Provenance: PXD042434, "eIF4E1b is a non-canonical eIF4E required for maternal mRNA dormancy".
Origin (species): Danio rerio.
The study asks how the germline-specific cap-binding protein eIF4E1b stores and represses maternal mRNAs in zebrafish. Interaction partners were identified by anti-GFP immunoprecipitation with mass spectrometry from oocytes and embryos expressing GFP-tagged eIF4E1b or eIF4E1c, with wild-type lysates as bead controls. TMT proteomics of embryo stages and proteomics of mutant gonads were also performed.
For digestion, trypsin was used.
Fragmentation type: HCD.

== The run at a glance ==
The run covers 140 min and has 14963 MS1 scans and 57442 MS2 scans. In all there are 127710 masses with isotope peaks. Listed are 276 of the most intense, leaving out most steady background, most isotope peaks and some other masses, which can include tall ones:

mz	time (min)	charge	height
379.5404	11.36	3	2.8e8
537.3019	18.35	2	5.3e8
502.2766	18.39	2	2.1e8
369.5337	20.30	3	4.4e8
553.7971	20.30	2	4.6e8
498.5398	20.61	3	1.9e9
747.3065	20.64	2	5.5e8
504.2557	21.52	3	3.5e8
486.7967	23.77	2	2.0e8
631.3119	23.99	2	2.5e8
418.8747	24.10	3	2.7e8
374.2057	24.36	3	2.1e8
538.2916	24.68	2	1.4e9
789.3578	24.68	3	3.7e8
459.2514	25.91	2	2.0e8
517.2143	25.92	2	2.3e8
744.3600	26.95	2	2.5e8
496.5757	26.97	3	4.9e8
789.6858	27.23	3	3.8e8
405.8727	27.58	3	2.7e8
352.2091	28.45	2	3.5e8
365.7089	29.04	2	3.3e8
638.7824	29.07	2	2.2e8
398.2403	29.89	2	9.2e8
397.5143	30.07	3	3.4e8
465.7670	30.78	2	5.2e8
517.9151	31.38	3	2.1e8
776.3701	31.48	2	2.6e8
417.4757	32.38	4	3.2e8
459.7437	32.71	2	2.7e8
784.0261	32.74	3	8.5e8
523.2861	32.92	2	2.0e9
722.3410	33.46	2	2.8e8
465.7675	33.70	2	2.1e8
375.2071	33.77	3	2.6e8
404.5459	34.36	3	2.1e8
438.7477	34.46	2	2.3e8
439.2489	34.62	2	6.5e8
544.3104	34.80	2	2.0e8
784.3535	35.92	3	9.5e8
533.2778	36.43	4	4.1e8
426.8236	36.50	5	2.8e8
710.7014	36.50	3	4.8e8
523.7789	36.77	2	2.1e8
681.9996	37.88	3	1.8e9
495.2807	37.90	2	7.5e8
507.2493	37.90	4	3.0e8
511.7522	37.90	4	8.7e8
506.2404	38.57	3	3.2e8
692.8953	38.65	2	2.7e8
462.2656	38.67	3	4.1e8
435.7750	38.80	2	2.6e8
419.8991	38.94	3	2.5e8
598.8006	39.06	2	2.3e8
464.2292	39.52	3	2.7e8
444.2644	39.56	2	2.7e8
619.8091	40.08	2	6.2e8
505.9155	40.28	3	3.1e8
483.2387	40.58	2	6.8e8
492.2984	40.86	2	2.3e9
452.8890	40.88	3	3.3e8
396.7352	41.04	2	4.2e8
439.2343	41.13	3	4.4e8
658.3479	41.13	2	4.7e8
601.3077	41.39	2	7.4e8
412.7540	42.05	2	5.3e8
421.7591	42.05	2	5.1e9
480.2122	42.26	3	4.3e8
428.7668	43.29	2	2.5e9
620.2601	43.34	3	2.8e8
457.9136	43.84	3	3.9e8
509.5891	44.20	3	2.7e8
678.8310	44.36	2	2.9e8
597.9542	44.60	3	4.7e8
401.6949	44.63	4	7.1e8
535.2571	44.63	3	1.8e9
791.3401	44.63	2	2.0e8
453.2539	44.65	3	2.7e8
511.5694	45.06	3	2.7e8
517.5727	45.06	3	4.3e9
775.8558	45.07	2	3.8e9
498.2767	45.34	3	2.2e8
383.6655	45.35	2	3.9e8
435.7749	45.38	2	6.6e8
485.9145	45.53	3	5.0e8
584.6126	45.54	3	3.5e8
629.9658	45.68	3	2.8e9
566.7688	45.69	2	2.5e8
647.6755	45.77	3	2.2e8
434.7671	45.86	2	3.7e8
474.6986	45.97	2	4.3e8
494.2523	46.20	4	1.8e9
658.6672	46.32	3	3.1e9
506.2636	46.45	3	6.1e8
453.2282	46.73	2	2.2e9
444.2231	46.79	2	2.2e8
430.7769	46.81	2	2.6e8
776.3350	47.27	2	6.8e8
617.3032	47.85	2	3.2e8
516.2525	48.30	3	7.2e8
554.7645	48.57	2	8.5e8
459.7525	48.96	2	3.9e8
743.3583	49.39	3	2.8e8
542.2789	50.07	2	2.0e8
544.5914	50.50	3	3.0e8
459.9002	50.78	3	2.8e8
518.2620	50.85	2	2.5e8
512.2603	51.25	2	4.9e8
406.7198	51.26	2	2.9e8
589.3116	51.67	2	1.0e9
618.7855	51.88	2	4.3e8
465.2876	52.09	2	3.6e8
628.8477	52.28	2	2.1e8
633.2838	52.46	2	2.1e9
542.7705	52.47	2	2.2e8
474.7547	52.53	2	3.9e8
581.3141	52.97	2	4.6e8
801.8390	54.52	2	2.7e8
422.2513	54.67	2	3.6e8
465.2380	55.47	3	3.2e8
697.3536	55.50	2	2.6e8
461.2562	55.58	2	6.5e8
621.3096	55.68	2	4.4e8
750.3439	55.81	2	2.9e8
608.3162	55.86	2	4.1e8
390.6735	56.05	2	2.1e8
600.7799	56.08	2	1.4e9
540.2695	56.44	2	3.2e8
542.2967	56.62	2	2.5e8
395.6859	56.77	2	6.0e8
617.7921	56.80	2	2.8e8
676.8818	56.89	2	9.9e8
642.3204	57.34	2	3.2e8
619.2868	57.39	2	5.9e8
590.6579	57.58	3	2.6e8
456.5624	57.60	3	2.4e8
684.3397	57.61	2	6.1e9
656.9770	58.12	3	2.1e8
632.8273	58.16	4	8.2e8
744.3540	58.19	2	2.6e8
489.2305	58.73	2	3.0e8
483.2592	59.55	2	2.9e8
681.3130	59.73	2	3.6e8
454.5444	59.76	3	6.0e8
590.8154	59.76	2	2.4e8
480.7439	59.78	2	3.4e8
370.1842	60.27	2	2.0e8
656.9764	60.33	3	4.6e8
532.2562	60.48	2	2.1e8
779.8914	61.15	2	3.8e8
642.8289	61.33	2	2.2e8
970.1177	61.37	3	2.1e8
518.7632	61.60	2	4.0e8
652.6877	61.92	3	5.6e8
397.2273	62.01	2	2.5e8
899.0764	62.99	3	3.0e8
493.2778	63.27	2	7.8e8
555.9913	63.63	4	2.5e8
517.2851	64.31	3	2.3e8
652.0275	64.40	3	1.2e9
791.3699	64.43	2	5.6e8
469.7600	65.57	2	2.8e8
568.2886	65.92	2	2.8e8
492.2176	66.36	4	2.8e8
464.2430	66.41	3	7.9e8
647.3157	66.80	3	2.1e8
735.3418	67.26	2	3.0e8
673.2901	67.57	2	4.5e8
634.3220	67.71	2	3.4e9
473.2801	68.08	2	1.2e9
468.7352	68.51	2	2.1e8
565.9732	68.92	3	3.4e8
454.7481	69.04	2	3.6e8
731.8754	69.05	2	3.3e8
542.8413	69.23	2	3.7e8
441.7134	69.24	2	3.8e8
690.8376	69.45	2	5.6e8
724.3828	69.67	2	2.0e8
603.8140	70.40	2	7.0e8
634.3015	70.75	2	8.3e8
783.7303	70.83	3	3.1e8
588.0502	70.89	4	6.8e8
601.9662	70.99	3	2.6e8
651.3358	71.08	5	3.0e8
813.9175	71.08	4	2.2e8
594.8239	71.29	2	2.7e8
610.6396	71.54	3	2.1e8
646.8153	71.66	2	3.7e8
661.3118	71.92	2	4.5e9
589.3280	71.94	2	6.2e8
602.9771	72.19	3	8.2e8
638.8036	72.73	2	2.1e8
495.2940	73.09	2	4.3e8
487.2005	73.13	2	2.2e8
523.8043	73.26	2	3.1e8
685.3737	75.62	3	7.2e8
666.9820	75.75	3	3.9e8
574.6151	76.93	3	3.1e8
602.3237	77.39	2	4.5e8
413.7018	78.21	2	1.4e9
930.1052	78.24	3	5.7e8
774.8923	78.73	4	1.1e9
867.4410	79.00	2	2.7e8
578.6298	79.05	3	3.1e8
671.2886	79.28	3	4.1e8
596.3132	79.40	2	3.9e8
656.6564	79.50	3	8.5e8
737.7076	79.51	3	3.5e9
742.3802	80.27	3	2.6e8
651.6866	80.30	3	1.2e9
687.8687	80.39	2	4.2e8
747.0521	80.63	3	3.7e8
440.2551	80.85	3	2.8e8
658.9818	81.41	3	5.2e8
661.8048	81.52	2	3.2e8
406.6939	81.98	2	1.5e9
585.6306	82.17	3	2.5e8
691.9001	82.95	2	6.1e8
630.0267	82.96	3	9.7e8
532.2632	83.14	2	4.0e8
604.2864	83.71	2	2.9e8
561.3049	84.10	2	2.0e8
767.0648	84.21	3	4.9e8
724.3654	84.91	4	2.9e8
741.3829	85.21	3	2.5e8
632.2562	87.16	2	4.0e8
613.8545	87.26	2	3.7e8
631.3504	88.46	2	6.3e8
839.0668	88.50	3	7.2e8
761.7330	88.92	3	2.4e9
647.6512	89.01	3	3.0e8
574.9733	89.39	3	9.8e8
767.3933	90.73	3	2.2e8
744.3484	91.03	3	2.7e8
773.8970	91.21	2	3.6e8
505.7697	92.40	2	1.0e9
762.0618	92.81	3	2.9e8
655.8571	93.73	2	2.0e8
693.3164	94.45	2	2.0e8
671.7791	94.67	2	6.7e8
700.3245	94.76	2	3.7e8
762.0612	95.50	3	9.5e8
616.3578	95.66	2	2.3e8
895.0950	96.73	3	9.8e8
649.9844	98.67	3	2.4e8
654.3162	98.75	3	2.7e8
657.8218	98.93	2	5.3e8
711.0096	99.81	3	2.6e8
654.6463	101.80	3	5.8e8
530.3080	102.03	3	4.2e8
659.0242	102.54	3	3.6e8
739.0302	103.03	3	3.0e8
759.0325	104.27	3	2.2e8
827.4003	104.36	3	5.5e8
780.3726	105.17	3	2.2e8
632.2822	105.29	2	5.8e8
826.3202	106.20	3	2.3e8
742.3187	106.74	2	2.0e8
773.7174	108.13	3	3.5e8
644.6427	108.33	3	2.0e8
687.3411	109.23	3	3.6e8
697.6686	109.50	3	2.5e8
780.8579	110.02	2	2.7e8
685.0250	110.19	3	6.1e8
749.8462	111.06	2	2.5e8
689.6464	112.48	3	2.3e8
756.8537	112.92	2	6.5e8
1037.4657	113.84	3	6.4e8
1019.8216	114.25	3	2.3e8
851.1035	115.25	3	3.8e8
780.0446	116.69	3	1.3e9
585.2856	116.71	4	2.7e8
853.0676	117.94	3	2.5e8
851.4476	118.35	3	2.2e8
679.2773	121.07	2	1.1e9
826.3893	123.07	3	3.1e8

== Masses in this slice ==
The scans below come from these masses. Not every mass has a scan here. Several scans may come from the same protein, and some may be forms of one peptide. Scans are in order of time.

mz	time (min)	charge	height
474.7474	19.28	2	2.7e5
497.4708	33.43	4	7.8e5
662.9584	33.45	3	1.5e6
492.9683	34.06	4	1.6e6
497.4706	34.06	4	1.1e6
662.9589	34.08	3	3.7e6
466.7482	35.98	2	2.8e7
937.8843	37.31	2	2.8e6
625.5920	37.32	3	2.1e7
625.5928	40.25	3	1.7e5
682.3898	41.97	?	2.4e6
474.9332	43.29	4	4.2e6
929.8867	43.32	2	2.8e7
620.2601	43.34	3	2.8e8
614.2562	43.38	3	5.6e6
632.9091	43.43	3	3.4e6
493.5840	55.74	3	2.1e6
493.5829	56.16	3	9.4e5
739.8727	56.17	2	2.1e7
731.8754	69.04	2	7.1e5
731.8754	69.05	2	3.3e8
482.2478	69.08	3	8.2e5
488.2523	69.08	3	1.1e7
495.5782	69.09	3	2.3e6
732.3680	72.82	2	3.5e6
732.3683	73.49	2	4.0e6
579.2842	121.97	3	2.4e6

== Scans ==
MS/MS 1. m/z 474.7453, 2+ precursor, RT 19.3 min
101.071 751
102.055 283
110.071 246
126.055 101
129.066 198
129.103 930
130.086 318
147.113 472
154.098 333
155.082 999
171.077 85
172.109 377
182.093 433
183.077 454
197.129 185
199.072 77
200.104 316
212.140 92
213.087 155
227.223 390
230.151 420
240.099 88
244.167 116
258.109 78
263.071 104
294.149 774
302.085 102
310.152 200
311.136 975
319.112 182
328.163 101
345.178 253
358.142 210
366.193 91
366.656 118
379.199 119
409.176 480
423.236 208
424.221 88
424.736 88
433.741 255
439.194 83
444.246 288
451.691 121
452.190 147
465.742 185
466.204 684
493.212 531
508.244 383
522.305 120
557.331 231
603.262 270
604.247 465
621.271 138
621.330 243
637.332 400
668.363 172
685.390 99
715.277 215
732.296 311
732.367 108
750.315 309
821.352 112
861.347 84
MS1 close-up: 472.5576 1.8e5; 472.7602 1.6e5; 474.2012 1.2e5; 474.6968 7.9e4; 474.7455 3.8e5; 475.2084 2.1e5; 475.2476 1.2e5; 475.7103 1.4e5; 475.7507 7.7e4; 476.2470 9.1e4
Possible identities: {"QAQLVDM(ox)K": "99%"}
From: Myosin-9 isoform X1 (myh9b, A0AC58J082)
Assignments: 101.071 a1; 129.103 y1-H2O; 130.086 y1-NH3; 147.113 y1; 172.109 a2; 182.093 b2-H2O; 183.077 b2-NH3; 200.104 b2; 230.151 y2-CH4SO; 263.071 internal DM(ox); 294.149 y2; 310.152 b3-H2O; 311.136 b3-NH3; 328.163 b3; 345.178 y3-CH4SO; 366.193 y6-H2O^2; 409.176 y3; 423.236 b4-H2O; 424.221 b4-NH3; 444.246 y4-CH4SO; 465.742 precursor-H2O^2; 508.244 y4; 522.305 b5-H2O; 557.331 y5-CH4SO; 621.330 y5; 637.332 b6-H2O; 685.390 y6-CH4SO; 732.367 y6-NH3

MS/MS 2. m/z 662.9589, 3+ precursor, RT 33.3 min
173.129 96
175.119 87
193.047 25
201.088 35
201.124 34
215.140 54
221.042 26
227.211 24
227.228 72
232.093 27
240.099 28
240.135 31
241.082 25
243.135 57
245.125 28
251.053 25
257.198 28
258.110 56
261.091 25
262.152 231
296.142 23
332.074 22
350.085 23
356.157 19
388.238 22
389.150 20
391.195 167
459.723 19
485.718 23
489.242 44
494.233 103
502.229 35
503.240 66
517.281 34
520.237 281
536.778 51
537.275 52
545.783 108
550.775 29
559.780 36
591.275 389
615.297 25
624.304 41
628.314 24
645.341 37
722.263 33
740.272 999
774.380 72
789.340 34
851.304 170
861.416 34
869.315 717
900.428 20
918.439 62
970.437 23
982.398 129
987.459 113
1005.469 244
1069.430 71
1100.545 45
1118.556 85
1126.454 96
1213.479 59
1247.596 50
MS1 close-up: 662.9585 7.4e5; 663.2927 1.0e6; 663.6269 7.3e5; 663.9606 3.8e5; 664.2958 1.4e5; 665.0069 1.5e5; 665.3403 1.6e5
Possible identities: {"KKMEQESGSLEC[+45.9877]AEESR": "90%"}
From: Myosin-9 isoform X1 (myh9b, A0AC58J082)
Assignments: 173.129 internal SL-CO; 175.119 y1; 193.047 internal C[+45.9877]A-CO; 201.088 internal AE; 201.124 internal SL; 215.140 internal LE-CO; 221.042 internal C[+45.9877]A; 232.093 internal SGS; 240.099 internal EQ-H2O; 243.135 internal LE; 245.125 y2-NH3; 257.198 b2; 258.110 internal EQ; 261.091 internal ME; 262.152 y2; 296.142 y5^2; 332.074 internal EC[+45.9877]A-H2O; 350.085 internal EC[+45.9877]A; 388.238 b3; 389.150 internal MEQ; 391.195 y3; 459.723 b8^2; 494.233 b9-H2O^2; 502.229 y4-H2O; 503.240 b9^2; 517.281 b4; 520.237 y4; 550.775 b10-H2O^2; 559.780 b10^2; 591.275 y5; 615.297 b11-H2O^2; 624.304 b11^2; 628.314 b5-NH3; 645.341 b5; 722.263 y6-H2O; 740.272 y6; 774.380 b6; 851.304 y7-H2O; 861.416 b7; 869.315 y7; 900.428 b8-H2O; 918.439 b8; 982.398 y8; 987.459 b9-H2O; 1005.469 b9; 1069.430 y9; 1100.545 b10-H2O; 1118.556 b10; 1126.454 y10; 1213.479 y11; 1247.596 b11

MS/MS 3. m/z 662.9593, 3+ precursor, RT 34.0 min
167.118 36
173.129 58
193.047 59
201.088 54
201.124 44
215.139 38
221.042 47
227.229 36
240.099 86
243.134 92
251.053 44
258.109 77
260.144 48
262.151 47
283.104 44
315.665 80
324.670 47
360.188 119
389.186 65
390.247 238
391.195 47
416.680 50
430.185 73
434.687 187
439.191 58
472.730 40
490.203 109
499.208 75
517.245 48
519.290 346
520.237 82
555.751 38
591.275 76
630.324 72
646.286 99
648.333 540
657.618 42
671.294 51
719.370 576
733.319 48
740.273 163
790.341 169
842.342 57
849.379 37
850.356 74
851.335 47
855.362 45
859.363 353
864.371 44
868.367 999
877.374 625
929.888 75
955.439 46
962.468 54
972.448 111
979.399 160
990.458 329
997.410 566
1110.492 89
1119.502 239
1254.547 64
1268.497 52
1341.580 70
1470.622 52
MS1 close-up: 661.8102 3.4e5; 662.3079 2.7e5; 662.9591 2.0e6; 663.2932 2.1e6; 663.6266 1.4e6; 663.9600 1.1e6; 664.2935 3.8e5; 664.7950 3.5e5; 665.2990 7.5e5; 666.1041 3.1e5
Possible identities: {"KMEQESGSLEC[+45.9877]AEESRK": "90%"}
From: Myosin-9 isoform X1 (myh9b, A0AC58J082)
Assignments: 173.129 internal SL-CO; 193.047 internal C[+45.9877]A-CO; 201.088 internal AE; 201.124 internal SL; 215.139 internal LE-CO; 221.042 internal C[+45.9877]A; 240.099 internal EQ-H2O; 243.134 internal LE; 258.109 internal EQ; 260.144 b2; 315.665 y5-H2O^2; 324.670 y5^2; 360.188 y6^2; 389.186 b3; 390.247 y3; 430.185 b8-H2O^2; 434.687 y7^2; 439.191 b8^2; 490.203 y8-H2O^2; 499.208 y8^2; 517.245 b4; 519.290 y4; 555.751 y9^2; 630.324 y5-H2O; 646.286 b5; 648.333 y5; 671.294 y12^2; 719.370 y6; 733.319 b6; 790.341 b7; 849.379 a8; 850.356 y7-H2O; 851.335 y7-NH3; 855.362 y15-H2O^2; 859.363 b8-H2O; 864.371 y15^2; 868.367 y7; 877.374 b8; 929.888 y16^2; 962.468 a9; 972.448 b9-H2O; 979.399 y8-H2O; 990.458 b9; 997.410 y8; 1110.492 y9; 1119.502 b10; 1254.547 y11; 1268.497 b11; 1341.580 y12; 1470.622 y13

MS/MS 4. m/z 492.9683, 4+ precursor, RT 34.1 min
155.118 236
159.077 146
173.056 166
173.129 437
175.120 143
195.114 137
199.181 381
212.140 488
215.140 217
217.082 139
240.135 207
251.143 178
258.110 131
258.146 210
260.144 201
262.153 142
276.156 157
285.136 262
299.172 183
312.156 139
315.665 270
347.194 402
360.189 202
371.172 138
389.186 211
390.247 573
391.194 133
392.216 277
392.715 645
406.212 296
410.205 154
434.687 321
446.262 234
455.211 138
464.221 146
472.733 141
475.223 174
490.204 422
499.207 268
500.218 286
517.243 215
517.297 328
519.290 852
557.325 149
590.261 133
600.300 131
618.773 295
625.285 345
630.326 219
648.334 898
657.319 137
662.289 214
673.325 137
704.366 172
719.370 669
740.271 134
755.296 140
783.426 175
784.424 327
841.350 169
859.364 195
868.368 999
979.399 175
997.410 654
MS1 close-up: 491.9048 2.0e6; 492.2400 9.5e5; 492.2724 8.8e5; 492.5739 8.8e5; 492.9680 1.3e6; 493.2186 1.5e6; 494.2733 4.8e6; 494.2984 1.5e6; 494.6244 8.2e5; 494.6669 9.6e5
Possible identities: {"KMEQESGS[-18.0106]LEC[+45.9877]AEESRK": "40%"}
From: Myosin-9 isoform X1 (myh9b, A0AC58J082), if the peptide is right
Assignments: 217.082 internal ES; 240.135 internal GS[-18.0106]L; 251.143 y4-H2O^2; 258.110 internal EQ; 260.144 b2; 312.156 internal S[-18.0106]LE; 315.665 y5-H2O^2; 360.189 y6^2; 371.172 b3-H2O; 389.186 b3; 390.247 y3; 434.687 y7^2; 490.204 y8-H2O^2; 499.207 y8^2; 500.218 b4-NH3; 517.243 b4; 519.290 y4; 590.261 y10^2; 618.773 y11^2; 630.326 y5-H2O; 648.334 y5; 662.289 y12^2; 719.370 y6; 841.350 b8-H2O; 859.364 b8; 868.368 y7; 979.399 y8-H2O; 997.410 y8

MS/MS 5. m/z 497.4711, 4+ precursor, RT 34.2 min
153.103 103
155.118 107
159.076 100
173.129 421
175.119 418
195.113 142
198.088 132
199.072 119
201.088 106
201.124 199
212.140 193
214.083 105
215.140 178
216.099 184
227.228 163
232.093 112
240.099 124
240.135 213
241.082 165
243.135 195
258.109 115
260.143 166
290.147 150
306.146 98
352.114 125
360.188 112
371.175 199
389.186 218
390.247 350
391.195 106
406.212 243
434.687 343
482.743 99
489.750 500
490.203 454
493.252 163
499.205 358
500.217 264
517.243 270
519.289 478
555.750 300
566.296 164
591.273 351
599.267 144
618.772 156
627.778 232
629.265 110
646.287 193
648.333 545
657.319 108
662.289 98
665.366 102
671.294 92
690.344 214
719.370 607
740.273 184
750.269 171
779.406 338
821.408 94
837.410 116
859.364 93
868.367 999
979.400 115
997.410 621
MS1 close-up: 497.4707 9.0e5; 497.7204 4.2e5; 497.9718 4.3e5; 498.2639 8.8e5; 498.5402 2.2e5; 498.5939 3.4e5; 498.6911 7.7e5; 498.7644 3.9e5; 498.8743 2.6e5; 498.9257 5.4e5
The same neutral mass as scan 3, in a different charge state and at about the same time. Recurring here: scan 3's y6, y6^2, y7, y7^2, y8, y8^2, y9^2 and y12^2.
Possible identities: {"KMEQESGSLEC[+45.9877]AEESRK": "90%"}
From: Myosin-9 isoform X1 (myh9b, A0AC58J082)
Assignments: 173.129 internal SL-CO; 201.088 internal AE; 201.124 internal SL; 214.083 internal SGS-H2O; 215.140 internal LE-CO; 232.093 internal SGS; 240.099 internal EQ-H2O; 243.135 internal LE; 258.109 internal EQ; 260.143 b2; 360.188 y6^2; 371.175 b3-H2O; 389.186 b3; 390.247 y3; 434.687 y7^2; 490.203 y8-H2O^2; 499.205 y8^2; 500.217 b4-NH3; 517.243 b4; 519.289 y4; 555.750 y9^2; 599.267 y10^2; 618.772 y11-H2O^2; 627.778 y11^2; 629.265 b5-NH3; 646.287 b5; 648.333 y5; 662.289 y12-H2O^2; 671.294 y12^2; 719.370 y6; 859.364 b8-H2O; 868.367 y7; 979.400 y8-H2O; 997.410 y8

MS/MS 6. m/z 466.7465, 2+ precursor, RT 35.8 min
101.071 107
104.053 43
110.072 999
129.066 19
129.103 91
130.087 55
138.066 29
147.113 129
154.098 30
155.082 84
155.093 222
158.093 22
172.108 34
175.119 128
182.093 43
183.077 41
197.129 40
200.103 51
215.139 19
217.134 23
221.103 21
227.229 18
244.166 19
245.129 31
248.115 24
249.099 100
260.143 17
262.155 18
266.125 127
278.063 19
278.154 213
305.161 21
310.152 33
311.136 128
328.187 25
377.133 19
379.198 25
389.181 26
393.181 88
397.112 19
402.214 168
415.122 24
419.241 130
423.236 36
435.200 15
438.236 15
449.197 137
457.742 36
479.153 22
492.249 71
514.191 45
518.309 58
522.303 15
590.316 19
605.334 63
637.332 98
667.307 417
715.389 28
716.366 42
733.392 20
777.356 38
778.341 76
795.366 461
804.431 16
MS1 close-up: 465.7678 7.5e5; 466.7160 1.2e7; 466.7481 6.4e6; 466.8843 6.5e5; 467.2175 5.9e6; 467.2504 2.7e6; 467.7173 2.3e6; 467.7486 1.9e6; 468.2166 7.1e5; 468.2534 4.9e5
Compared with scan 1, the neutral mass is about 16.00 Da lighter. Recurring here: that scan's b2 and y1. Shifted by that mass: scan 1's y2 to 278.154, y3 to 393.181, y4 to 492.249, y5 to 605.334.
Possible identities: {"QAQLVDMK": "99%"}
From: Myosin-9 isoform X1 (myh9b, A0AC58J082)
Assignments: 101.071 a1; 104.053 imm. M; 129.103 y1-H2O; 130.087 y1-NH3; 147.113 y1; 172.108 a2; 182.093 b2-H2O; 183.077 b2-NH3; 200.103 b2; 260.143 y2-H2O; 278.154 y2; 310.152 b3-H2O; 311.136 b3-NH3; 328.187 internal LVD; 393.181 y3; 423.236 b4-H2O; 457.742 precursor-H2O^2; 492.249 y4; 522.303 b5-H2O; 605.334 y5; 637.332 b6-H2O; 715.389 y6-H2O; 716.366 y6-NH3; 733.392 y6; 804.431 y7

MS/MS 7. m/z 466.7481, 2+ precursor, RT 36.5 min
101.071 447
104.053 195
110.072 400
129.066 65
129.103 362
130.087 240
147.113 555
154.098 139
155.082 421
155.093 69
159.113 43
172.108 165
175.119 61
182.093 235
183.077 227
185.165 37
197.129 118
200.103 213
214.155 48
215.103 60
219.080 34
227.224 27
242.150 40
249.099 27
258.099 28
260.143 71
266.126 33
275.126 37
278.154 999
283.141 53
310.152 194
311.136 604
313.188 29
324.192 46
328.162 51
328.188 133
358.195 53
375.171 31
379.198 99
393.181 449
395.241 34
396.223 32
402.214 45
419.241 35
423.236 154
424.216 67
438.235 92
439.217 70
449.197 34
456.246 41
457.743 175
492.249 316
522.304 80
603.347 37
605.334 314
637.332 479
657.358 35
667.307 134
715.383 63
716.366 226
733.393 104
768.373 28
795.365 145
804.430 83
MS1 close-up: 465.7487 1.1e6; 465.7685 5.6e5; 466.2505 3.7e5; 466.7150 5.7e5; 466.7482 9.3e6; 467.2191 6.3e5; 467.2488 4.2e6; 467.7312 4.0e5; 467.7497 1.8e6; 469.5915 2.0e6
Same precursor as scan 6. Recurring here: that scan's b2, y1, y2, y3, y4, y5, y6 and y7.
Possible identities: {"QAQLVDMK": "99%"}
From: Myosin-9 isoform X1 (myh9b, A0AC58J082)
Assignments: 101.071 a1; 104.053 imm. M; 129.103 y1-H2O; 130.087 y1-NH3; 147.113 y1; 172.108 a2; 182.093 b2-H2O; 183.077 b2-NH3; 200.103 b2; 214.155 internal QL-CO; 215.103 internal VD; 242.150 internal QL; 260.143 y2-H2O; 278.154 y2; 310.152 b3-H2O; 311.136 b3-NH3; 313.188 internal AQL; 328.162 b3; 328.188 internal LVD; 358.195 y6-H2O^2; 375.171 y3-H2O; 393.181 y3; 423.236 b4-H2O; 424.216 b4-NH3; 456.246 internal QLVD; 457.743 precursor-H2O^2; 492.249 y4; 522.304 b5-H2O; 605.334 y5; 637.332 b6-H2O; 715.383 y6-H2O; 716.366 y6-NH3; 733.393 y6; 768.373 b7-H2O; 804.430 y7

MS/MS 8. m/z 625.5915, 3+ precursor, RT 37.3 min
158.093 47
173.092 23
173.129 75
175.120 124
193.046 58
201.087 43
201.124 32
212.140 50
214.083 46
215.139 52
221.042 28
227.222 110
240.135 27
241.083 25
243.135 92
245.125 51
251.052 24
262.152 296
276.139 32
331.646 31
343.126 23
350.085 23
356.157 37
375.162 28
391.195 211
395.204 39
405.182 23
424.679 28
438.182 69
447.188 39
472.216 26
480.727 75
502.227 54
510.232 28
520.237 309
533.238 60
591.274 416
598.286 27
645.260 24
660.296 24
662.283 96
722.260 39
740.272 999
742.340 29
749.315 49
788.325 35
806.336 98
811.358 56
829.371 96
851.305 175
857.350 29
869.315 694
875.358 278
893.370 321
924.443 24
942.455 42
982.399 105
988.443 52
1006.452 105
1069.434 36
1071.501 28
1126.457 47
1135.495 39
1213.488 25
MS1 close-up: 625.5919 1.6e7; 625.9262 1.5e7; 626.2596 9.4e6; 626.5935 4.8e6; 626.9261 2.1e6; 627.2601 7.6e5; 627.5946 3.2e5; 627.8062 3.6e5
Against scan 2, the neutral mass is about 112.10 Da lighter. The peaks in common include scan 2's y4, y5, y6, y7, y8, y9, y10 and y11. Moved by the same mass: scan 2's b3 to 276.139 (b2 here), b4 to 405.182 (b3 here), b5 to 533.238 (b4 here), b6 to 662.283 (b5 here), b7 to 749.315 (b6 here).
Possible identities: {"KM[+15.9949]EQESGSLEC[+45.9877]AEESR": "90%"}
From: Myosin-9 isoform X1 (myh9b, A0AC58J082)
Assignments: 158.093 y1-NH3; 173.092 internal AE-CO; 173.129 internal SL-CO; 175.120 y1; 193.046 internal C[+45.9877]A-CO; 201.087 internal AE; 201.124 internal SL; 212.140 b2-CH4SO; 215.139 internal LE-CO; 221.042 internal C[+45.9877]A; 243.135 internal LE; 245.125 y2-NH3; 262.152 y2; 276.139 b2; 331.646 b5^2; 350.085 internal EC[+45.9877]A; 375.162 b6^2; 391.195 y3; 405.182 b3; 438.182 b8-H2O^2; 447.188 b8^2; 502.227 y4-H2O; 520.237 y4; 533.238 b4; 591.274 y5; 598.286 b5-CH4SO; 645.260 b5-NH3; 662.283 b5; 722.260 y6-H2O; 740.272 y6; 742.340 b7-CH4SO; 749.315 b6; 788.325 b7-H2O; 806.336 b7; 829.371 b8-CH4SO; 851.305 y7-H2O; 869.315 y7; 875.358 b8-H2O; 893.370 b8; 942.455 b9-CH4SO; 982.399 y8; 988.443 b9-H2O; 1006.452 b9; 1069.434 y9; 1071.501 b10-CH4SO; 1126.457 y10; 1135.495 b10; 1213.488 y11

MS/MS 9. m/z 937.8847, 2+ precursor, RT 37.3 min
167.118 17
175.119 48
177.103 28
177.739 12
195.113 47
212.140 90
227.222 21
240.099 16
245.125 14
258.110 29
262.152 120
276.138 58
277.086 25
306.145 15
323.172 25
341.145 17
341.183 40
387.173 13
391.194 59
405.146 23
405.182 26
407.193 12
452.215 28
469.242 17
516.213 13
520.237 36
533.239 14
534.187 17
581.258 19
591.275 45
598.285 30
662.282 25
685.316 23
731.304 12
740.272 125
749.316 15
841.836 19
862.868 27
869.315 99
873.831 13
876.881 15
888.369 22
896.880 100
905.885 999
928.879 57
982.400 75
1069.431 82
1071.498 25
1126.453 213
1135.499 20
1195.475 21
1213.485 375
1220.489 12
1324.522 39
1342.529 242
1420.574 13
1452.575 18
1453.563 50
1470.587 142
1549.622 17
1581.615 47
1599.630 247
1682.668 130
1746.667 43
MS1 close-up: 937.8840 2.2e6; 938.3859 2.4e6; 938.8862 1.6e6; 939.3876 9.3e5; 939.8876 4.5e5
Same neutral mass as scan 8, in a different charge state and at about the same time. The peaks in common include scan 8's y4, y5, y6, y7, y8, y9, y10 and y11.
Possible identities: {"KM[+15.9949]EQESGSLEC[+45.9877]AEESR": "90%"}
From: Myosin-9 isoform X1 (myh9b, A0AC58J082)
Assignments: 175.119 y1; 212.140 b2-CH4SO; 240.099 internal EQ-H2O; 245.125 y2-NH3; 258.110 internal EQ; 262.152 y2; 276.138 b2; 277.086 internal M[+15.9949]E; 341.183 b3-CH4SO; 387.173 b3-H2O; 391.194 y3; 405.146 internal M[+15.9949]EQ; 405.182 b3; 469.242 b4-CH4SO; 516.213 b4-NH3; 520.237 y4; 533.239 b4; 534.187 internal M[+15.9949]EQE; 591.275 y5; 598.285 b5-CH4SO; 662.282 b5; 685.316 b6-CH4SO; 731.304 b6-H2O; 740.272 y6; 749.316 b6; 841.836 y15-CH4SO^2; 869.315 y7; 873.831 y15^2; 905.885 precursor-CH4SO^2; 928.879 precursor-H2O^2; 982.400 y8; 1069.431 y9; 1071.498 b10-CH4SO; 1126.453 y10; 1135.499 b10; 1195.475 y11-H2O; 1213.485 y11; 1220.489 b11-CH4SO; 1324.522 y12-H2O; 1342.529 y12; 1420.574 b13-CH4SO; 1452.575 y13-H2O; 1453.563 y13-NH3; 1470.587 y13; 1549.622 b14-CH4SO; 1581.615 y14-H2O; 1599.630 y14; 1682.668 y15-CH4SO; 1746.667 y15

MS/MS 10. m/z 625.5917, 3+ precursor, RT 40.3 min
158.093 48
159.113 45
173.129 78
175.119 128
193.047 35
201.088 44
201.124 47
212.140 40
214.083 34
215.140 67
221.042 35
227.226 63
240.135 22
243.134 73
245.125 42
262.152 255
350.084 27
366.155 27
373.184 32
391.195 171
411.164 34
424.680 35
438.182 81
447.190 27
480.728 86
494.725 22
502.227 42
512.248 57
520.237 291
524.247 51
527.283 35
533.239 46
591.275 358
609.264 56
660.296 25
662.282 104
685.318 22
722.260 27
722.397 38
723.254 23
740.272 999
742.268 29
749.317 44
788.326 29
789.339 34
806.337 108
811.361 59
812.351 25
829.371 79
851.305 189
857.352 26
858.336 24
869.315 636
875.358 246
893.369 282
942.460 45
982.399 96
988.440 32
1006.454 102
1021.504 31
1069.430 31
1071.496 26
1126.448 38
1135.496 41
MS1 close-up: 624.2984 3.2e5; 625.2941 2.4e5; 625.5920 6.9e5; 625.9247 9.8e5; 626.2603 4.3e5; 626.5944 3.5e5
The same precursor as scan 8, but 3 min later. The peaks in common include that scan's y3, y4, y5, y6, y7, y8, y9 and y10.
Possible identities: {"KM[+15.9949]EQESGSLEC[+45.9877]AEESR": "90%"}
From: Myosin-9 isoform X1 (myh9b, A0AC58J082)
Assignments: 158.093 y1-NH3; 173.129 internal SL-CO; 175.119 y1; 193.047 internal C[+45.9877]A-CO; 201.088 internal AE; 201.124 internal SL; 212.140 b2-CH4SO; 215.140 internal LE-CO; 221.042 internal C[+45.9877]A; 243.134 internal LE; 245.125 y2-NH3; 262.152 y2; 350.084 internal EC[+45.9877]A; 366.155 b6-H2O^2; 373.184 y3-H2O; 391.195 y3; 438.182 b8-H2O^2; 447.190 b8^2; 494.725 b9-H2O^2; 502.227 y4-H2O; 520.237 y4; 533.239 b4; 591.275 y5; 662.282 b5; 685.318 b6-CH4SO; 722.260 y6-H2O; 740.272 y6; 749.317 b6; 788.326 b7-H2O; 806.337 b7; 829.371 b8-CH4SO; 851.305 y7-H2O; 869.315 y7; 875.358 b8-H2O; 893.369 b8; 942.460 b9-CH4SO; 982.399 y8; 988.440 b9-H2O; 1006.454 b9; 1069.430 y9; 1071.496 b10-CH4SO; 1126.448 y10; 1135.496 b10

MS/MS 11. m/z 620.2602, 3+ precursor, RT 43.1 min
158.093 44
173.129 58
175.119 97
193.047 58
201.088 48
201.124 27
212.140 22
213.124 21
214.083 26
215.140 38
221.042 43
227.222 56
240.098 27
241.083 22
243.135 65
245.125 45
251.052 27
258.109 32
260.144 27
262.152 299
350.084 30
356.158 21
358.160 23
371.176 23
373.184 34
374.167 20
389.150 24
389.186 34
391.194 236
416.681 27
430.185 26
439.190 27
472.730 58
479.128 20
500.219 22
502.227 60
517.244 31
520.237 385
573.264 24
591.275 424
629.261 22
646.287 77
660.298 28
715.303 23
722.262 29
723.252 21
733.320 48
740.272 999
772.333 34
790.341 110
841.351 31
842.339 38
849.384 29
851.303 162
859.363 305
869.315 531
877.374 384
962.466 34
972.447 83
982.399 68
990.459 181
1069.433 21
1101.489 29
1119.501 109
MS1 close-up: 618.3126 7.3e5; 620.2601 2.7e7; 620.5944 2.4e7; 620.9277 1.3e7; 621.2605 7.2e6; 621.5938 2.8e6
Compared with scan 8, this peptide measures about 15.99 Da lighter. Recurring here: scan 8's y2, y3, y4, y5, y6, y7, y8 and y9. Moved by the same mass: scan 8's b2 to 260.144, b3 to 389.186, b4 to 517.244, b5 to 646.287, b6 to 733.320.
Possible identities: {"KMEQESGSLEC[+45.9877]AEESR": "90%"}
From: Myosin-9 isoform X1 (myh9b, A0AC58J082)
Assignments: 158.093 y1-NH3; 173.129 internal SL-CO; 175.119 y1; 193.047 internal C[+45.9877]A-CO; 201.088 internal AE; 201.124 internal SL; 215.140 internal LE-CO; 221.042 internal C[+45.9877]A; 240.098 internal EQ-H2O; 243.135 internal LE; 245.125 y2-NH3; 258.109 internal EQ; 260.144 b2; 262.152 y2; 350.084 internal EC[+45.9877]A; 358.160 b6-H2O^2; 371.176 b3-H2O; 373.184 y3-H2O; 374.167 y3-NH3; 389.150 internal MEQ; 389.186 b3; 391.194 y3; 430.185 b8-H2O^2; 439.190 b8^2; 479.128 internal EC[+45.9877]AE; 500.219 b4-NH3; 502.227 y4-H2O; 517.244 b4; 520.237 y4; 573.264 y5-H2O; 591.275 y5; 629.261 b5-NH3; 646.287 b5; 715.303 b6-H2O; 722.262 y6-H2O; 723.252 y6-NH3; 733.320 b6; 740.272 y6; 772.333 b7-H2O; 790.341 b7; 849.384 a8; 851.303 y7-H2O; 859.363 b8-H2O; 869.315 y7; 877.374 b8; 962.466 a9; 972.447 b9-H2O; 982.399 y8; 990.459 b9; 1069.433 y9; 1101.489 b10-H2O; 1119.501 b10

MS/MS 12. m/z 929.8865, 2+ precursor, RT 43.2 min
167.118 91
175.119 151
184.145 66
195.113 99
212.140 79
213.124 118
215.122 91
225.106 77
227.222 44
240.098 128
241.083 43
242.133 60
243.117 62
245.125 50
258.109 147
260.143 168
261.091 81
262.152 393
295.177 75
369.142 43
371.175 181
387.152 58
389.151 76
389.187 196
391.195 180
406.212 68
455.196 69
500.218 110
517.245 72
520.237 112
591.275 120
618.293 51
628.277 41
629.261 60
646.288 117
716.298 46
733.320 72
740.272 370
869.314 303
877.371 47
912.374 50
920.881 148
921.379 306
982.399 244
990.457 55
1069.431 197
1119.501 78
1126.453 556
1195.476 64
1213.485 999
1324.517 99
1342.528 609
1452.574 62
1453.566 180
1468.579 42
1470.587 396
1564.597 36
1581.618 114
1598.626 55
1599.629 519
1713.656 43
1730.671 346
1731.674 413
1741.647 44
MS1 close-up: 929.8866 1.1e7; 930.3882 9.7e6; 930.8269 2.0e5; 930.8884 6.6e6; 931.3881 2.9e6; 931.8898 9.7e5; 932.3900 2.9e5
Same neutral mass as scan 11, at another charge and at about the same time. The peaks in common include that scan's y2, y3, y4, y5, y6, y7, y8 and y9.
Possible identities: {"KMEQESGSLEC[+45.9877]AEESR": "90%"}
From: Myosin-9 isoform X1 (myh9b, A0AC58J082)
Assignments: 175.119 y1; 240.098 internal EQ-H2O; 242.133 b2-H2O; 243.117 b2-NH3; 245.125 y2-NH3; 258.109 internal EQ; 260.143 b2; 261.091 internal ME; 262.152 y2; 369.142 internal EQE-H2O; 371.175 b3-H2O; 387.152 internal EQE; 389.151 internal MEQ; 389.187 b3; 391.195 y3; 500.218 b4-NH3; 517.245 b4; 520.237 y4; 591.275 y5; 618.293 a5; 628.277 b5-H2O; 629.261 b5-NH3; 646.288 b5; 716.298 b6-NH3; 733.320 b6; 740.272 y6; 869.314 y7; 877.371 b8; 920.881 precursor-H2O^2; 921.379 precursor-NH3^2; 982.399 y8; 990.457 b9; 1069.431 y9; 1119.501 b10; 1126.453 y10; 1195.476 y11-H2O; 1213.485 y11; 1324.517 y12-H2O; 1342.528 y12; 1452.574 y13-H2O; 1453.566 y13-NH3; 1468.579 b13; 1470.587 y13; 1581.618 y14-H2O; 1599.629 y14; 1713.656 y15-NH3; 1730.671 y15; 1731.674 y15 iso1

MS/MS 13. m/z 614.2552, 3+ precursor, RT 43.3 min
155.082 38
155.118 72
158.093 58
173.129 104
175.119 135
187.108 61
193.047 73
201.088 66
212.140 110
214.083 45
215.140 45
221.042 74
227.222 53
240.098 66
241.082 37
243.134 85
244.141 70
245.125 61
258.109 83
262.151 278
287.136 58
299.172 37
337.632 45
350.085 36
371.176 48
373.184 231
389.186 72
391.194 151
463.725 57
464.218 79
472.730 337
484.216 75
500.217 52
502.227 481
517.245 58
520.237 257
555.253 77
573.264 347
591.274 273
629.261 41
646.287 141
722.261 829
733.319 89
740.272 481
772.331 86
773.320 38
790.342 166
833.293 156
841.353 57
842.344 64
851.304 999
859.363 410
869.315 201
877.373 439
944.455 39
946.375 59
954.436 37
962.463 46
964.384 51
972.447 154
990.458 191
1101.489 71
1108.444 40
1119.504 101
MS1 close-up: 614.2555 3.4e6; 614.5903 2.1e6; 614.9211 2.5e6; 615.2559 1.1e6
Possible identities: no peptide assigned

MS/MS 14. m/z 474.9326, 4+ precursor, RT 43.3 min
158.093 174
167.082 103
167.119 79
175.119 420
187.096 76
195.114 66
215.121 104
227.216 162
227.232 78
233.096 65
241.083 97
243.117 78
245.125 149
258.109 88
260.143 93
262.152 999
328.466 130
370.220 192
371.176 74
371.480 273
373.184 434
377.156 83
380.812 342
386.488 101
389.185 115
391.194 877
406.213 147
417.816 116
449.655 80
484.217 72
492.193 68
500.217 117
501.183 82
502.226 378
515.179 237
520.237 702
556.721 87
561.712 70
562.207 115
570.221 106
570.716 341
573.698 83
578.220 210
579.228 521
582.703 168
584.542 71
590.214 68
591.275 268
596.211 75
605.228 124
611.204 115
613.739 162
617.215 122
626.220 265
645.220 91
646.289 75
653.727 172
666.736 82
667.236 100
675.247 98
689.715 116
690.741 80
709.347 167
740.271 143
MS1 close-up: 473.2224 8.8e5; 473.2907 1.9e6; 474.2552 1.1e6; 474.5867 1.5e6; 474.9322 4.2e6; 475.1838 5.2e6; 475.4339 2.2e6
Possible identities: {"KMEQESGSLEC(mmts)AEESR + a calcium ion in place of two protons (+37.947 Da) (site open)": "40%"}
From: Myosin-9 isoform X1 (myh9b, A0AC58J082), if the peptide is right
Assignments: 158.093 y1-NH3; 175.119 y1; 187.096 y3-H2O^2; 243.117 b2-NH3; 245.125 y2-NH3; 258.109 internal EQ; 260.143 b2; 262.152 y2; 371.176 b3-H2O; 373.184 y3-H2O; 389.185 b3; 391.194 y3; 500.217 b4-NH3; 502.226 y4-H2O; 520.237 y4; 570.221 b10-H2O^2; 570.716 b10-NH3^2; 573.698 y10-H2O^2; 579.228 b10^2; 582.703 y10^2; 591.275 y5; 617.215 y11-H2O^2; 626.220 y11^2; 646.289 b5; 653.727 b11^2; 690.741 y12^2; 740.271 y6

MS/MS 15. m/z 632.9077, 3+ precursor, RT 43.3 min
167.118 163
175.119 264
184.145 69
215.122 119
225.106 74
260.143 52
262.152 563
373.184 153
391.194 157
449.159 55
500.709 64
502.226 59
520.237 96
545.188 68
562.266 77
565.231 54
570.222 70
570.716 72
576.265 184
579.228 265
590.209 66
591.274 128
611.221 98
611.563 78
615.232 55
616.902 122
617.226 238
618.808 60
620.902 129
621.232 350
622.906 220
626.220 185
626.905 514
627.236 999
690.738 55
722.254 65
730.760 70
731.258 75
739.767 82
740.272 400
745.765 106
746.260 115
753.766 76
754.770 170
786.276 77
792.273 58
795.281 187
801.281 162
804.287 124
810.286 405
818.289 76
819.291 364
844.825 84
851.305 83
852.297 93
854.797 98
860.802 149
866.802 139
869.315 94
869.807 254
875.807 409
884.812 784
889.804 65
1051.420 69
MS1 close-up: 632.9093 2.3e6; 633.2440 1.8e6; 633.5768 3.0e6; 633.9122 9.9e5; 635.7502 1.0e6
Possible identities: {"KMEQESGSLEC(mmts)AEESR + a calcium ion in place of two protons (+37.947 Da) (site open)": "40%"}
From: Myosin-9 isoform X1 (myh9b, A0AC58J082), if the peptide is right
Assignments: 175.119 y1; 260.143 b2; 262.152 y2; 373.184 y3-H2O; 391.194 y3; 449.159 b8-H2O^2; 502.226 y4-H2O; 520.237 y4; 570.222 b10-H2O^2; 570.716 b10-NH3^2; 579.228 b10^2; 590.209 y15^3; 591.274 y5; 626.905 precursor-H2O^3; 627.236 precursor-NH3^3; 690.738 y12^2; 722.254 y6-H2O; 740.272 y6; 745.765 y13-H2O^2; 746.260 y13-NH3^2; 753.766 b13^2; 754.770 y13^2; 818.289 b14^2; 819.291 y14^2; 851.305 y7-H2O; 869.315 y7; 875.807 y15-H2O^2; 884.812 y15^2; 1051.420 y9-H2O

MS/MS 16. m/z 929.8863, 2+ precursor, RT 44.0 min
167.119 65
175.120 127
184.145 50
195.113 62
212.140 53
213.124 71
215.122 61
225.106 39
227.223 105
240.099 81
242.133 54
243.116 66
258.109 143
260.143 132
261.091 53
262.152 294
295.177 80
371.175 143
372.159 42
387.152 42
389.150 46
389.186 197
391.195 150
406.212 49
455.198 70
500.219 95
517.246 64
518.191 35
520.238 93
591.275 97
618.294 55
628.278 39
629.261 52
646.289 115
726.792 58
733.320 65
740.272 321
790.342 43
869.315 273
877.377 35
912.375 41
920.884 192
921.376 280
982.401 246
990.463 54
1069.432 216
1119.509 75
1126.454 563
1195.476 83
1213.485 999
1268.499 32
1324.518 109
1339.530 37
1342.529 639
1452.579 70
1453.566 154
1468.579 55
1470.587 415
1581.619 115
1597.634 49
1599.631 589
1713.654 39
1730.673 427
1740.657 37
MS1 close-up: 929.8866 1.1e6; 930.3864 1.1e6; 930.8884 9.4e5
Same precursor as scan 12. Shared peaks include that scan's y8, y9, y10, y11, y12, y13, y14 and y15.
Possible identities: {"KMEQESGSLEC[+45.9877]AEESR": "90%"}
From: Myosin-9 isoform X1 (myh9b, A0AC58J082)
Assignments: 175.120 y1; 240.099 internal EQ-H2O; 242.133 b2-H2O; 243.116 b2-NH3; 258.109 internal EQ; 260.143 b2; 261.091 internal ME; 262.152 y2; 371.175 b3-H2O; 372.159 b3-NH3; 387.152 internal EQE; 389.150 internal MEQ; 389.186 b3; 391.195 y3; 500.219 b4-NH3; 517.246 b4; 518.191 internal MEQE; 520.238 y4; 591.275 y5; 618.294 a5; 628.278 b5-H2O; 629.261 b5-NH3; 646.289 b5; 726.792 y13-H2O^2; 733.320 b6; 740.272 y6; 790.342 b7; 869.315 y7; 877.377 b8; 920.884 precursor-H2O^2; 921.376 precursor-NH3^2; 982.401 y8; 990.463 b9; 1069.432 y9; 1119.509 b10; 1126.454 y10; 1195.476 y11-H2O; 1213.485 y11; 1268.499 b11; 1324.518 y12-H2O; 1339.530 b12; 1342.529 y12; 1452.579 y13-H2O; 1453.566 y13-NH3; 1468.579 b13; 1470.587 y13; 1581.619 y14-H2O; 1597.634 b14; 1599.631 y14; 1713.654 y15-NH3; 1730.673 y15

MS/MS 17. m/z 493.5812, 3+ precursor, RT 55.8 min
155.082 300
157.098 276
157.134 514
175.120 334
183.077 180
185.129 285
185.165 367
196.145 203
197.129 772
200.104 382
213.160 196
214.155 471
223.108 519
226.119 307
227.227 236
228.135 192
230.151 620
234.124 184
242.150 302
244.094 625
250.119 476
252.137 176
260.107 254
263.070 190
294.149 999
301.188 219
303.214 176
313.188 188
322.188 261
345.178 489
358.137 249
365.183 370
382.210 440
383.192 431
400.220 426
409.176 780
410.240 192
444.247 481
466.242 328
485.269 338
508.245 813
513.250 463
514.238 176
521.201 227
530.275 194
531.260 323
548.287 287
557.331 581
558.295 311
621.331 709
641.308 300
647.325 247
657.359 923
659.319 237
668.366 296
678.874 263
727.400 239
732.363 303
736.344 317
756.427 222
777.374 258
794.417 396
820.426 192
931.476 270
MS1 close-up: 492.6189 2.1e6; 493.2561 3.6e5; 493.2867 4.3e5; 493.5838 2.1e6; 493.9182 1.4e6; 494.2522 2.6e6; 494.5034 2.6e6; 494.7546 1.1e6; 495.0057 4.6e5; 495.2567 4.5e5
Against scan 1, this peptide measures about 530.25 Da heavier. The peaks in common include that scan's y2, y3, y4 and y5.
Possible identities: {"QIGTMQAQLVDM(ox)K": "90%"}
From: Myosin-9 isoform X1 (myh9b, A0AC58J082)
Assignments: 214.155 a2; 230.151 y2-CH4SO; 242.150 b2; 294.149 y2; 313.188 internal AQL; 345.178 y3-CH4SO; 382.210 b4-H2O; 383.192 b4-NH3; 400.220 b4; 409.176 y3; 444.247 y4-CH4SO; 508.245 y4; 513.250 b5-H2O; 514.238 b5-NH3; 531.260 b5; 557.331 y5-CH4SO; 621.331 y5; 641.308 b6-H2O; 659.319 b6; 732.363 y6-NH3; 756.427 y7-CH4SO; 820.426 y7
Apparently also in the isolation window: DQNYPGAIAIHHPNVAEK, 4+, precursor 494.25. Ions: 244.094 b2; 358.137 b3; 521.201 b4; 657.359 y6; 794.417 y7; 931.476 y8

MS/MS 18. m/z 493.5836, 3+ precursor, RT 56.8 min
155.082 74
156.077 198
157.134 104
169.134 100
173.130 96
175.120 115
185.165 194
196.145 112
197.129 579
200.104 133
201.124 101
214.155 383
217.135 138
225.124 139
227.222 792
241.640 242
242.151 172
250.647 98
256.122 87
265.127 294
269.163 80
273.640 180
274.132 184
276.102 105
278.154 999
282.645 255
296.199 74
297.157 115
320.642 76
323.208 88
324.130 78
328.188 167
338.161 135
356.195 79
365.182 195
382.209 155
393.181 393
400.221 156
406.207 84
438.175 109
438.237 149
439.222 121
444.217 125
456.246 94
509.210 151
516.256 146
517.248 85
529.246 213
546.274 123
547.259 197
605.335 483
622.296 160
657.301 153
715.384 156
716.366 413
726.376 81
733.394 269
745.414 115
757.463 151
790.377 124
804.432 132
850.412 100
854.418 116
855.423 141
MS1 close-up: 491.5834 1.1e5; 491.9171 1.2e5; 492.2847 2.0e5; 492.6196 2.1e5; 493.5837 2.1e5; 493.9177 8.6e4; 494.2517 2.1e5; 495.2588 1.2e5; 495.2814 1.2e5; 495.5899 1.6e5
Relative to scan 7, this peptide measures about 546.25 Da heavier. Recurring here: that scan's y2, y3, y5, y6 and y7.
Possible identities: {"QIGTM(ox)QAQLVDMK": "99%"}
From: Myosin-9 isoform X1 (myh9b, A0AC58J082)
Assignments: 214.155 a2; 225.124 b2-NH3; 242.151 b2; 278.154 y2; 328.188 internal LVD; 382.209 b4-H2O; 393.181 y3; 400.221 b4; 456.246 internal QLVD; 529.246 b5-H2O; 547.259 b5; 605.335 y5; 657.301 b6-H2O; 715.384 y6-H2O; 716.366 y6-NH3; 733.394 y6; 804.432 y7

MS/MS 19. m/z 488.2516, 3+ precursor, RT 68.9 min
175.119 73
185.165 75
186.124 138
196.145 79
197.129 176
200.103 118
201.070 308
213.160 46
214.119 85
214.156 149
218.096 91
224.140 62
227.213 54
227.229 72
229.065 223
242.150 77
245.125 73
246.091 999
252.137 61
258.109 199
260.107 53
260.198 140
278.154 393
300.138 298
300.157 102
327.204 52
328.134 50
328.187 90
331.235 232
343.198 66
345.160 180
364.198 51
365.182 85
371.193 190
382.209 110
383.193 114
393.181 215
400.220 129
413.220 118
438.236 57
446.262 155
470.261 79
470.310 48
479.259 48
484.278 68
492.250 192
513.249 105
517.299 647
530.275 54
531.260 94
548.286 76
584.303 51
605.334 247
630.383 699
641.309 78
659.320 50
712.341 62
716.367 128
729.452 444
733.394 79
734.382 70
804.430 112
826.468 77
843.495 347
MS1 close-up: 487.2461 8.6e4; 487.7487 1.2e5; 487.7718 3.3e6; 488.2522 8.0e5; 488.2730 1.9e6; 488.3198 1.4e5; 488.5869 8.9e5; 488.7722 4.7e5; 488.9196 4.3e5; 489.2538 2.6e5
Relative to scan 17, this peptide measures about 15.99 Da lighter. The peaks in common include scan 17's b2, b4, b5 and b6. Shifted by that mass: scan 17's y2 to 278.154, y3 to 393.181, y4 to 492.250, y5 to 605.334, y7 to 804.430.
Possible identities: {"QIGTMQAQLVDMK": "99%"}
From: Myosin-9 isoform X1 (myh9b, A0AC58J082)
Assignments: 214.156 a2; 224.140 b2-H2O; 242.150 b2; 278.154 y2; 328.187 internal LVD; 382.209 b4-H2O; 383.193 b4-NH3; 393.181 y3; 400.220 b4; 492.250 y4; 513.249 b5-H2O; 531.260 b5; 605.334 y5; 641.309 b6-H2O; 659.320 b6; 712.341 b7-H2O; 716.367 y6-NH3; 733.394 y6; 804.430 y7
Apparently also in the isolation window: MNVLADALK, 2+, precursor 487.77. Ions: 246.091 b2; 260.198 y2; 331.235 y3; 345.160 b3; 446.262 y4; 517.299 y5; 630.383 y6; 729.452 y7; 843.495 y8

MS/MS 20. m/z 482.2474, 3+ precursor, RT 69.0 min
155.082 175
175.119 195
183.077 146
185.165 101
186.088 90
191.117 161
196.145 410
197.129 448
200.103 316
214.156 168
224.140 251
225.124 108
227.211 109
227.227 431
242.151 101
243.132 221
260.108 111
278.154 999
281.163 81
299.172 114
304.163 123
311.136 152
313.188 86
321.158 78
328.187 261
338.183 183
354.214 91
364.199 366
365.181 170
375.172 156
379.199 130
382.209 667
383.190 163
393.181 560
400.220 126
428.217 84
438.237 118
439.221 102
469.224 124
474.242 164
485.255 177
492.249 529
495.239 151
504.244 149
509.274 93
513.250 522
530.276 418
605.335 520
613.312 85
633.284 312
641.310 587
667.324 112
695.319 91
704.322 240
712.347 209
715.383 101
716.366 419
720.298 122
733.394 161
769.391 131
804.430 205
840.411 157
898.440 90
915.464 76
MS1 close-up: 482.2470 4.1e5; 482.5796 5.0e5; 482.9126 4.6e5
Against scan 19, this peptide measures about 18.01 Da lighter. Recurring here: that scan's b2, y2, y3, y4, y5, y6 and y7. Moved by the same mass: scan 19's b4 to 382.209, b5 to 513.250, b6 to 641.310.
Possible identities: {"QIGT(-h2o)MQAQLVDMK": "90%"}
From: Myosin-9 isoform X1 (myh9b, A0AC58J082)
Assignments: 200.103 internal QA; 214.156 a2; 224.140 b2-H2O; 225.124 b2-NH3; 242.151 b2; 260.108 internal MQ; 278.154 y2; 281.163 b3-H2O; 299.172 b3; 313.188 internal AQL; 328.187 internal LVD; 354.214 a4; 364.199 b4-H2O; 365.181 b4-NH3; 375.172 y3-H2O; 382.209 b4; 393.181 y3; 474.242 y4-H2O; 485.255 a5; 492.249 y4; 495.239 b5-H2O; 513.250 b5; 605.335 y5; 613.312 a6; 641.310 b6; 695.319 b7-NH3; 712.347 b7; 715.383 y6-H2O; 716.366 y6-NH3; 733.394 y6; 804.430 y7; 840.411 b8; 915.464 y8-NH3

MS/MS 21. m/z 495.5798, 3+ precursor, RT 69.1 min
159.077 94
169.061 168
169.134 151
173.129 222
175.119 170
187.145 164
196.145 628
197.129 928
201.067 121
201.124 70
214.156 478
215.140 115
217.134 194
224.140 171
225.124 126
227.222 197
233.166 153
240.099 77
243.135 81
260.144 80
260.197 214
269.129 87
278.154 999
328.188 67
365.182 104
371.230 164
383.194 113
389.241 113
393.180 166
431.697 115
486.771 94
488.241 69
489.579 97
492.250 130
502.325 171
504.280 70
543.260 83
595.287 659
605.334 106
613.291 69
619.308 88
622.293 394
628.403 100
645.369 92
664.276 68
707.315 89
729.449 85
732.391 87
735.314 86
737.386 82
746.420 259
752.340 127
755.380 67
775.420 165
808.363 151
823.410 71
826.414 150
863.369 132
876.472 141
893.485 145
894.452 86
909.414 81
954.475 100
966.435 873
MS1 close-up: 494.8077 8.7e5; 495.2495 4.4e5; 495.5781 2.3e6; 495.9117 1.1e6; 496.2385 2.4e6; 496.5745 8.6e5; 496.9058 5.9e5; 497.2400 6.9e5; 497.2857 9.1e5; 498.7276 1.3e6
Possible identities: no peptide assigned

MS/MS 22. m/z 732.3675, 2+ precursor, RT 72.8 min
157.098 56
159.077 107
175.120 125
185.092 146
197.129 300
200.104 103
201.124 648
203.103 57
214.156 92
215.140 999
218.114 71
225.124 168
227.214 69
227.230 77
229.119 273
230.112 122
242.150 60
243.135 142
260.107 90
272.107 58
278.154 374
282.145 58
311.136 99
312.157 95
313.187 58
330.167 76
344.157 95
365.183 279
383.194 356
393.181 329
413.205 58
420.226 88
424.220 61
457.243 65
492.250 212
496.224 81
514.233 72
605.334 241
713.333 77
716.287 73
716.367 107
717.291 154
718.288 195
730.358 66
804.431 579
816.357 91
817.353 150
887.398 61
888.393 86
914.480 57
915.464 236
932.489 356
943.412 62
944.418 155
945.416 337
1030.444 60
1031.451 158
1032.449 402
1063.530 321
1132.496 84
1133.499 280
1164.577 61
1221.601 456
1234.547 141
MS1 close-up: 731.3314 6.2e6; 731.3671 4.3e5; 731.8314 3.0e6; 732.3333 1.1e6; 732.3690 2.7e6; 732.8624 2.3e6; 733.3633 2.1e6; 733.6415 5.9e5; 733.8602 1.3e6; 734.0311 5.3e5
Relative to scan 19, the neutral mass is about 0.99 Da heavier. Recurring here: that scan's y2, y3, y4, y5 and y7. Shifted by that mass: scan 19's b2 to 243.135.
Possible identities: {"Q(deam)IGTMQAQLVDMK": "99%"}
From: Myosin-9 isoform X1 (myh9b, A0AC58J082)
Assignments: 159.077 internal GT; 200.104 internal QA; 214.156 internal QL-CO; 215.140 a2; 225.124 b2-H2O; 242.150 internal QL; 243.135 b2; 260.107 internal MQ; 278.154 y2; 282.145 b3-H2O; 313.187 internal AQL; 383.194 b4-H2O; 393.181 y3; 492.250 y4; 514.233 b5-H2O; 605.334 y5; 713.333 b7-H2O; 716.367 y6-NH3; 804.431 y7; 914.480 y8-H2O; 915.464 y8-NH3; 932.489 y8; 1063.530 y9; 1164.577 y10; 1221.601 y11

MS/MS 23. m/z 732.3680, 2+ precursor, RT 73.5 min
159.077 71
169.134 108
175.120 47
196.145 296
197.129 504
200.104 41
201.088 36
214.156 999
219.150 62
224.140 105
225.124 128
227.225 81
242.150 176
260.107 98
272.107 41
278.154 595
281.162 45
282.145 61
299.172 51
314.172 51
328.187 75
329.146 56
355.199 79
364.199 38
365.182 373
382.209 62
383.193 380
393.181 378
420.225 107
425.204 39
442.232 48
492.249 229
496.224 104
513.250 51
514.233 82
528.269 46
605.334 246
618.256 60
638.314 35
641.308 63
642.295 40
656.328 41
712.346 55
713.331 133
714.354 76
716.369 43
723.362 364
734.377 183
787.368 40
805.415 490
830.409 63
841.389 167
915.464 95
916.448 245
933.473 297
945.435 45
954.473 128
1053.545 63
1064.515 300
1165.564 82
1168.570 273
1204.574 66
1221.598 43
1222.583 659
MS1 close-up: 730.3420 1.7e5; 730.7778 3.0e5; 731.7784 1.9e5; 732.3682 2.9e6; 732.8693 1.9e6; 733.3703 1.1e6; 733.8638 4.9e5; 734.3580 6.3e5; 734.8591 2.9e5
The same precursor as scan 22. A modification may sit on another residue here, which would move the fragments between the two sites. Recurring here: that scan's y2, y3, y4 and y5.
Possible identities: {"QIGTMQAQ(deam)LVDMK": "99%"}
From: Myosin-9 isoform X1 (myh9b, A0AC58J082)
Assignments: 159.077 internal GT; 200.104 internal QA; 201.088 internal AQ(deam); 214.156 a2; 224.140 b2-H2O; 225.124 b2-NH3; 242.150 b2; 260.107 internal MQ; 278.154 y2; 281.162 b3-H2O; 282.145 b3-NH3; 299.172 b3; 314.172 internal AQ(deam)L; 328.187 internal LVD; 329.146 internal QAQ(deam); 382.209 b4-H2O; 383.193 b4-NH3; 393.181 y3; 442.232 internal QAQ(deam)L; 492.249 y4; 513.250 b5-H2O; 514.233 b5-NH3; 605.334 y5; 641.308 b6-H2O; 642.295 b6-NH3; 712.346 b7-H2O; 713.331 b7-NH3; 716.369 y6-H2O; 723.362 precursor-H2O^2; 734.377 y6; 805.415 y7; 841.389 b8-H2O; 915.464 y8-H2O; 916.448 y8-NH3; 933.473 y8; 954.473 b9-H2O; 1053.545 b10-H2O; 1064.515 y9; 1165.564 y10; 1168.570 b11-H2O; 1204.574 y11-H2O; 1222.583 y11

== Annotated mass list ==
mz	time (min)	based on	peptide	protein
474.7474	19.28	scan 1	QAQLVDM(ox)K	myh9b
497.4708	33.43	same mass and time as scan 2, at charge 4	KKMEQESGSLEC[+45.9877]AEESR	myh9b
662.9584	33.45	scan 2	KKMEQESGSLEC[+45.9877]AEESR	myh9b
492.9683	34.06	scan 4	KMEQESGS[-18.0106]LEC[+45.9877]AEESRK (only a guess)	myh9b, if the peptide is right
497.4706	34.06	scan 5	KMEQESGSLEC[+45.9877]AEESRK	myh9b
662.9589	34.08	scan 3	KMEQESGSLEC[+45.9877]AEESRK	myh9b
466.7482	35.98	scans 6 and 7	QAQLVDMK	myh9b
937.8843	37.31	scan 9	KM[+15.9949]EQESGSLEC[+45.9877]AEESR	myh9b
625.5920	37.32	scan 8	KM[+15.9949]EQESGSLEC[+45.9877]AEESR	myh9b
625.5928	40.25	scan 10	KM[+15.9949]EQESGSLEC[+45.9877]AEESR	myh9b
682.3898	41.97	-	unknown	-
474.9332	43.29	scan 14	KMEQESGSLEC(mmts)AEESR with a calcium ion in place of two protons (+37.947 Da) (unlocalised) (only a guess)	myh9b, if the peptide is right
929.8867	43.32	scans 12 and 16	KMEQESGSLEC[+45.9877]AEESR	myh9b
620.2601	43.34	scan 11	KMEQESGSLEC[+45.9877]AEESR	myh9b
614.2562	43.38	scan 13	unknown	-
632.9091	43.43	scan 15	KMEQESGSLEC(mmts)AEESR, carrying a calcium ion in place of two protons (+37.947 Da) at an undetermined site (only a guess)	myh9b, if the peptide is right
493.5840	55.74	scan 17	QIGTMQAQLVDM(ox)K	myh9b
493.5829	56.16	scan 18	QIGTM(ox)QAQLVDMK	myh9b
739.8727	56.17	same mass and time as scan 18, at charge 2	QIGTM(ox)QAQLVDMK	myh9b
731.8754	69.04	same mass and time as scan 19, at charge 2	QIGTMQAQLVDMK	myh9b
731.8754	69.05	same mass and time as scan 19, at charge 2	QIGTMQAQLVDMK	myh9b
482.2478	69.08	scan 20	QIGT(-h2o)MQAQLVDMK	myh9b
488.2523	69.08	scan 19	QIGTMQAQLVDMK	myh9b
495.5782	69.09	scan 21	unknown	-
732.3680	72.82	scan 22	Q(deam)IGTMQAQLVDMK	myh9b
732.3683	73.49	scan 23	QIGTMQAQ(deam)LVDMK	myh9b
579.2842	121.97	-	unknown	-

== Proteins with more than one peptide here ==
- Scans 1, 2, 3, 5, 6, 7, 8, 9, 10, 11, 12, 16, 17, 18, 19, 20, 22 and 23: 5 peptides of Myosin-9 isoform X1 (myh9b, A0AC58J082). These scans cover residues 1361-1391 of its 1960 residues. Scans 4, 14 and 15 may belong here too.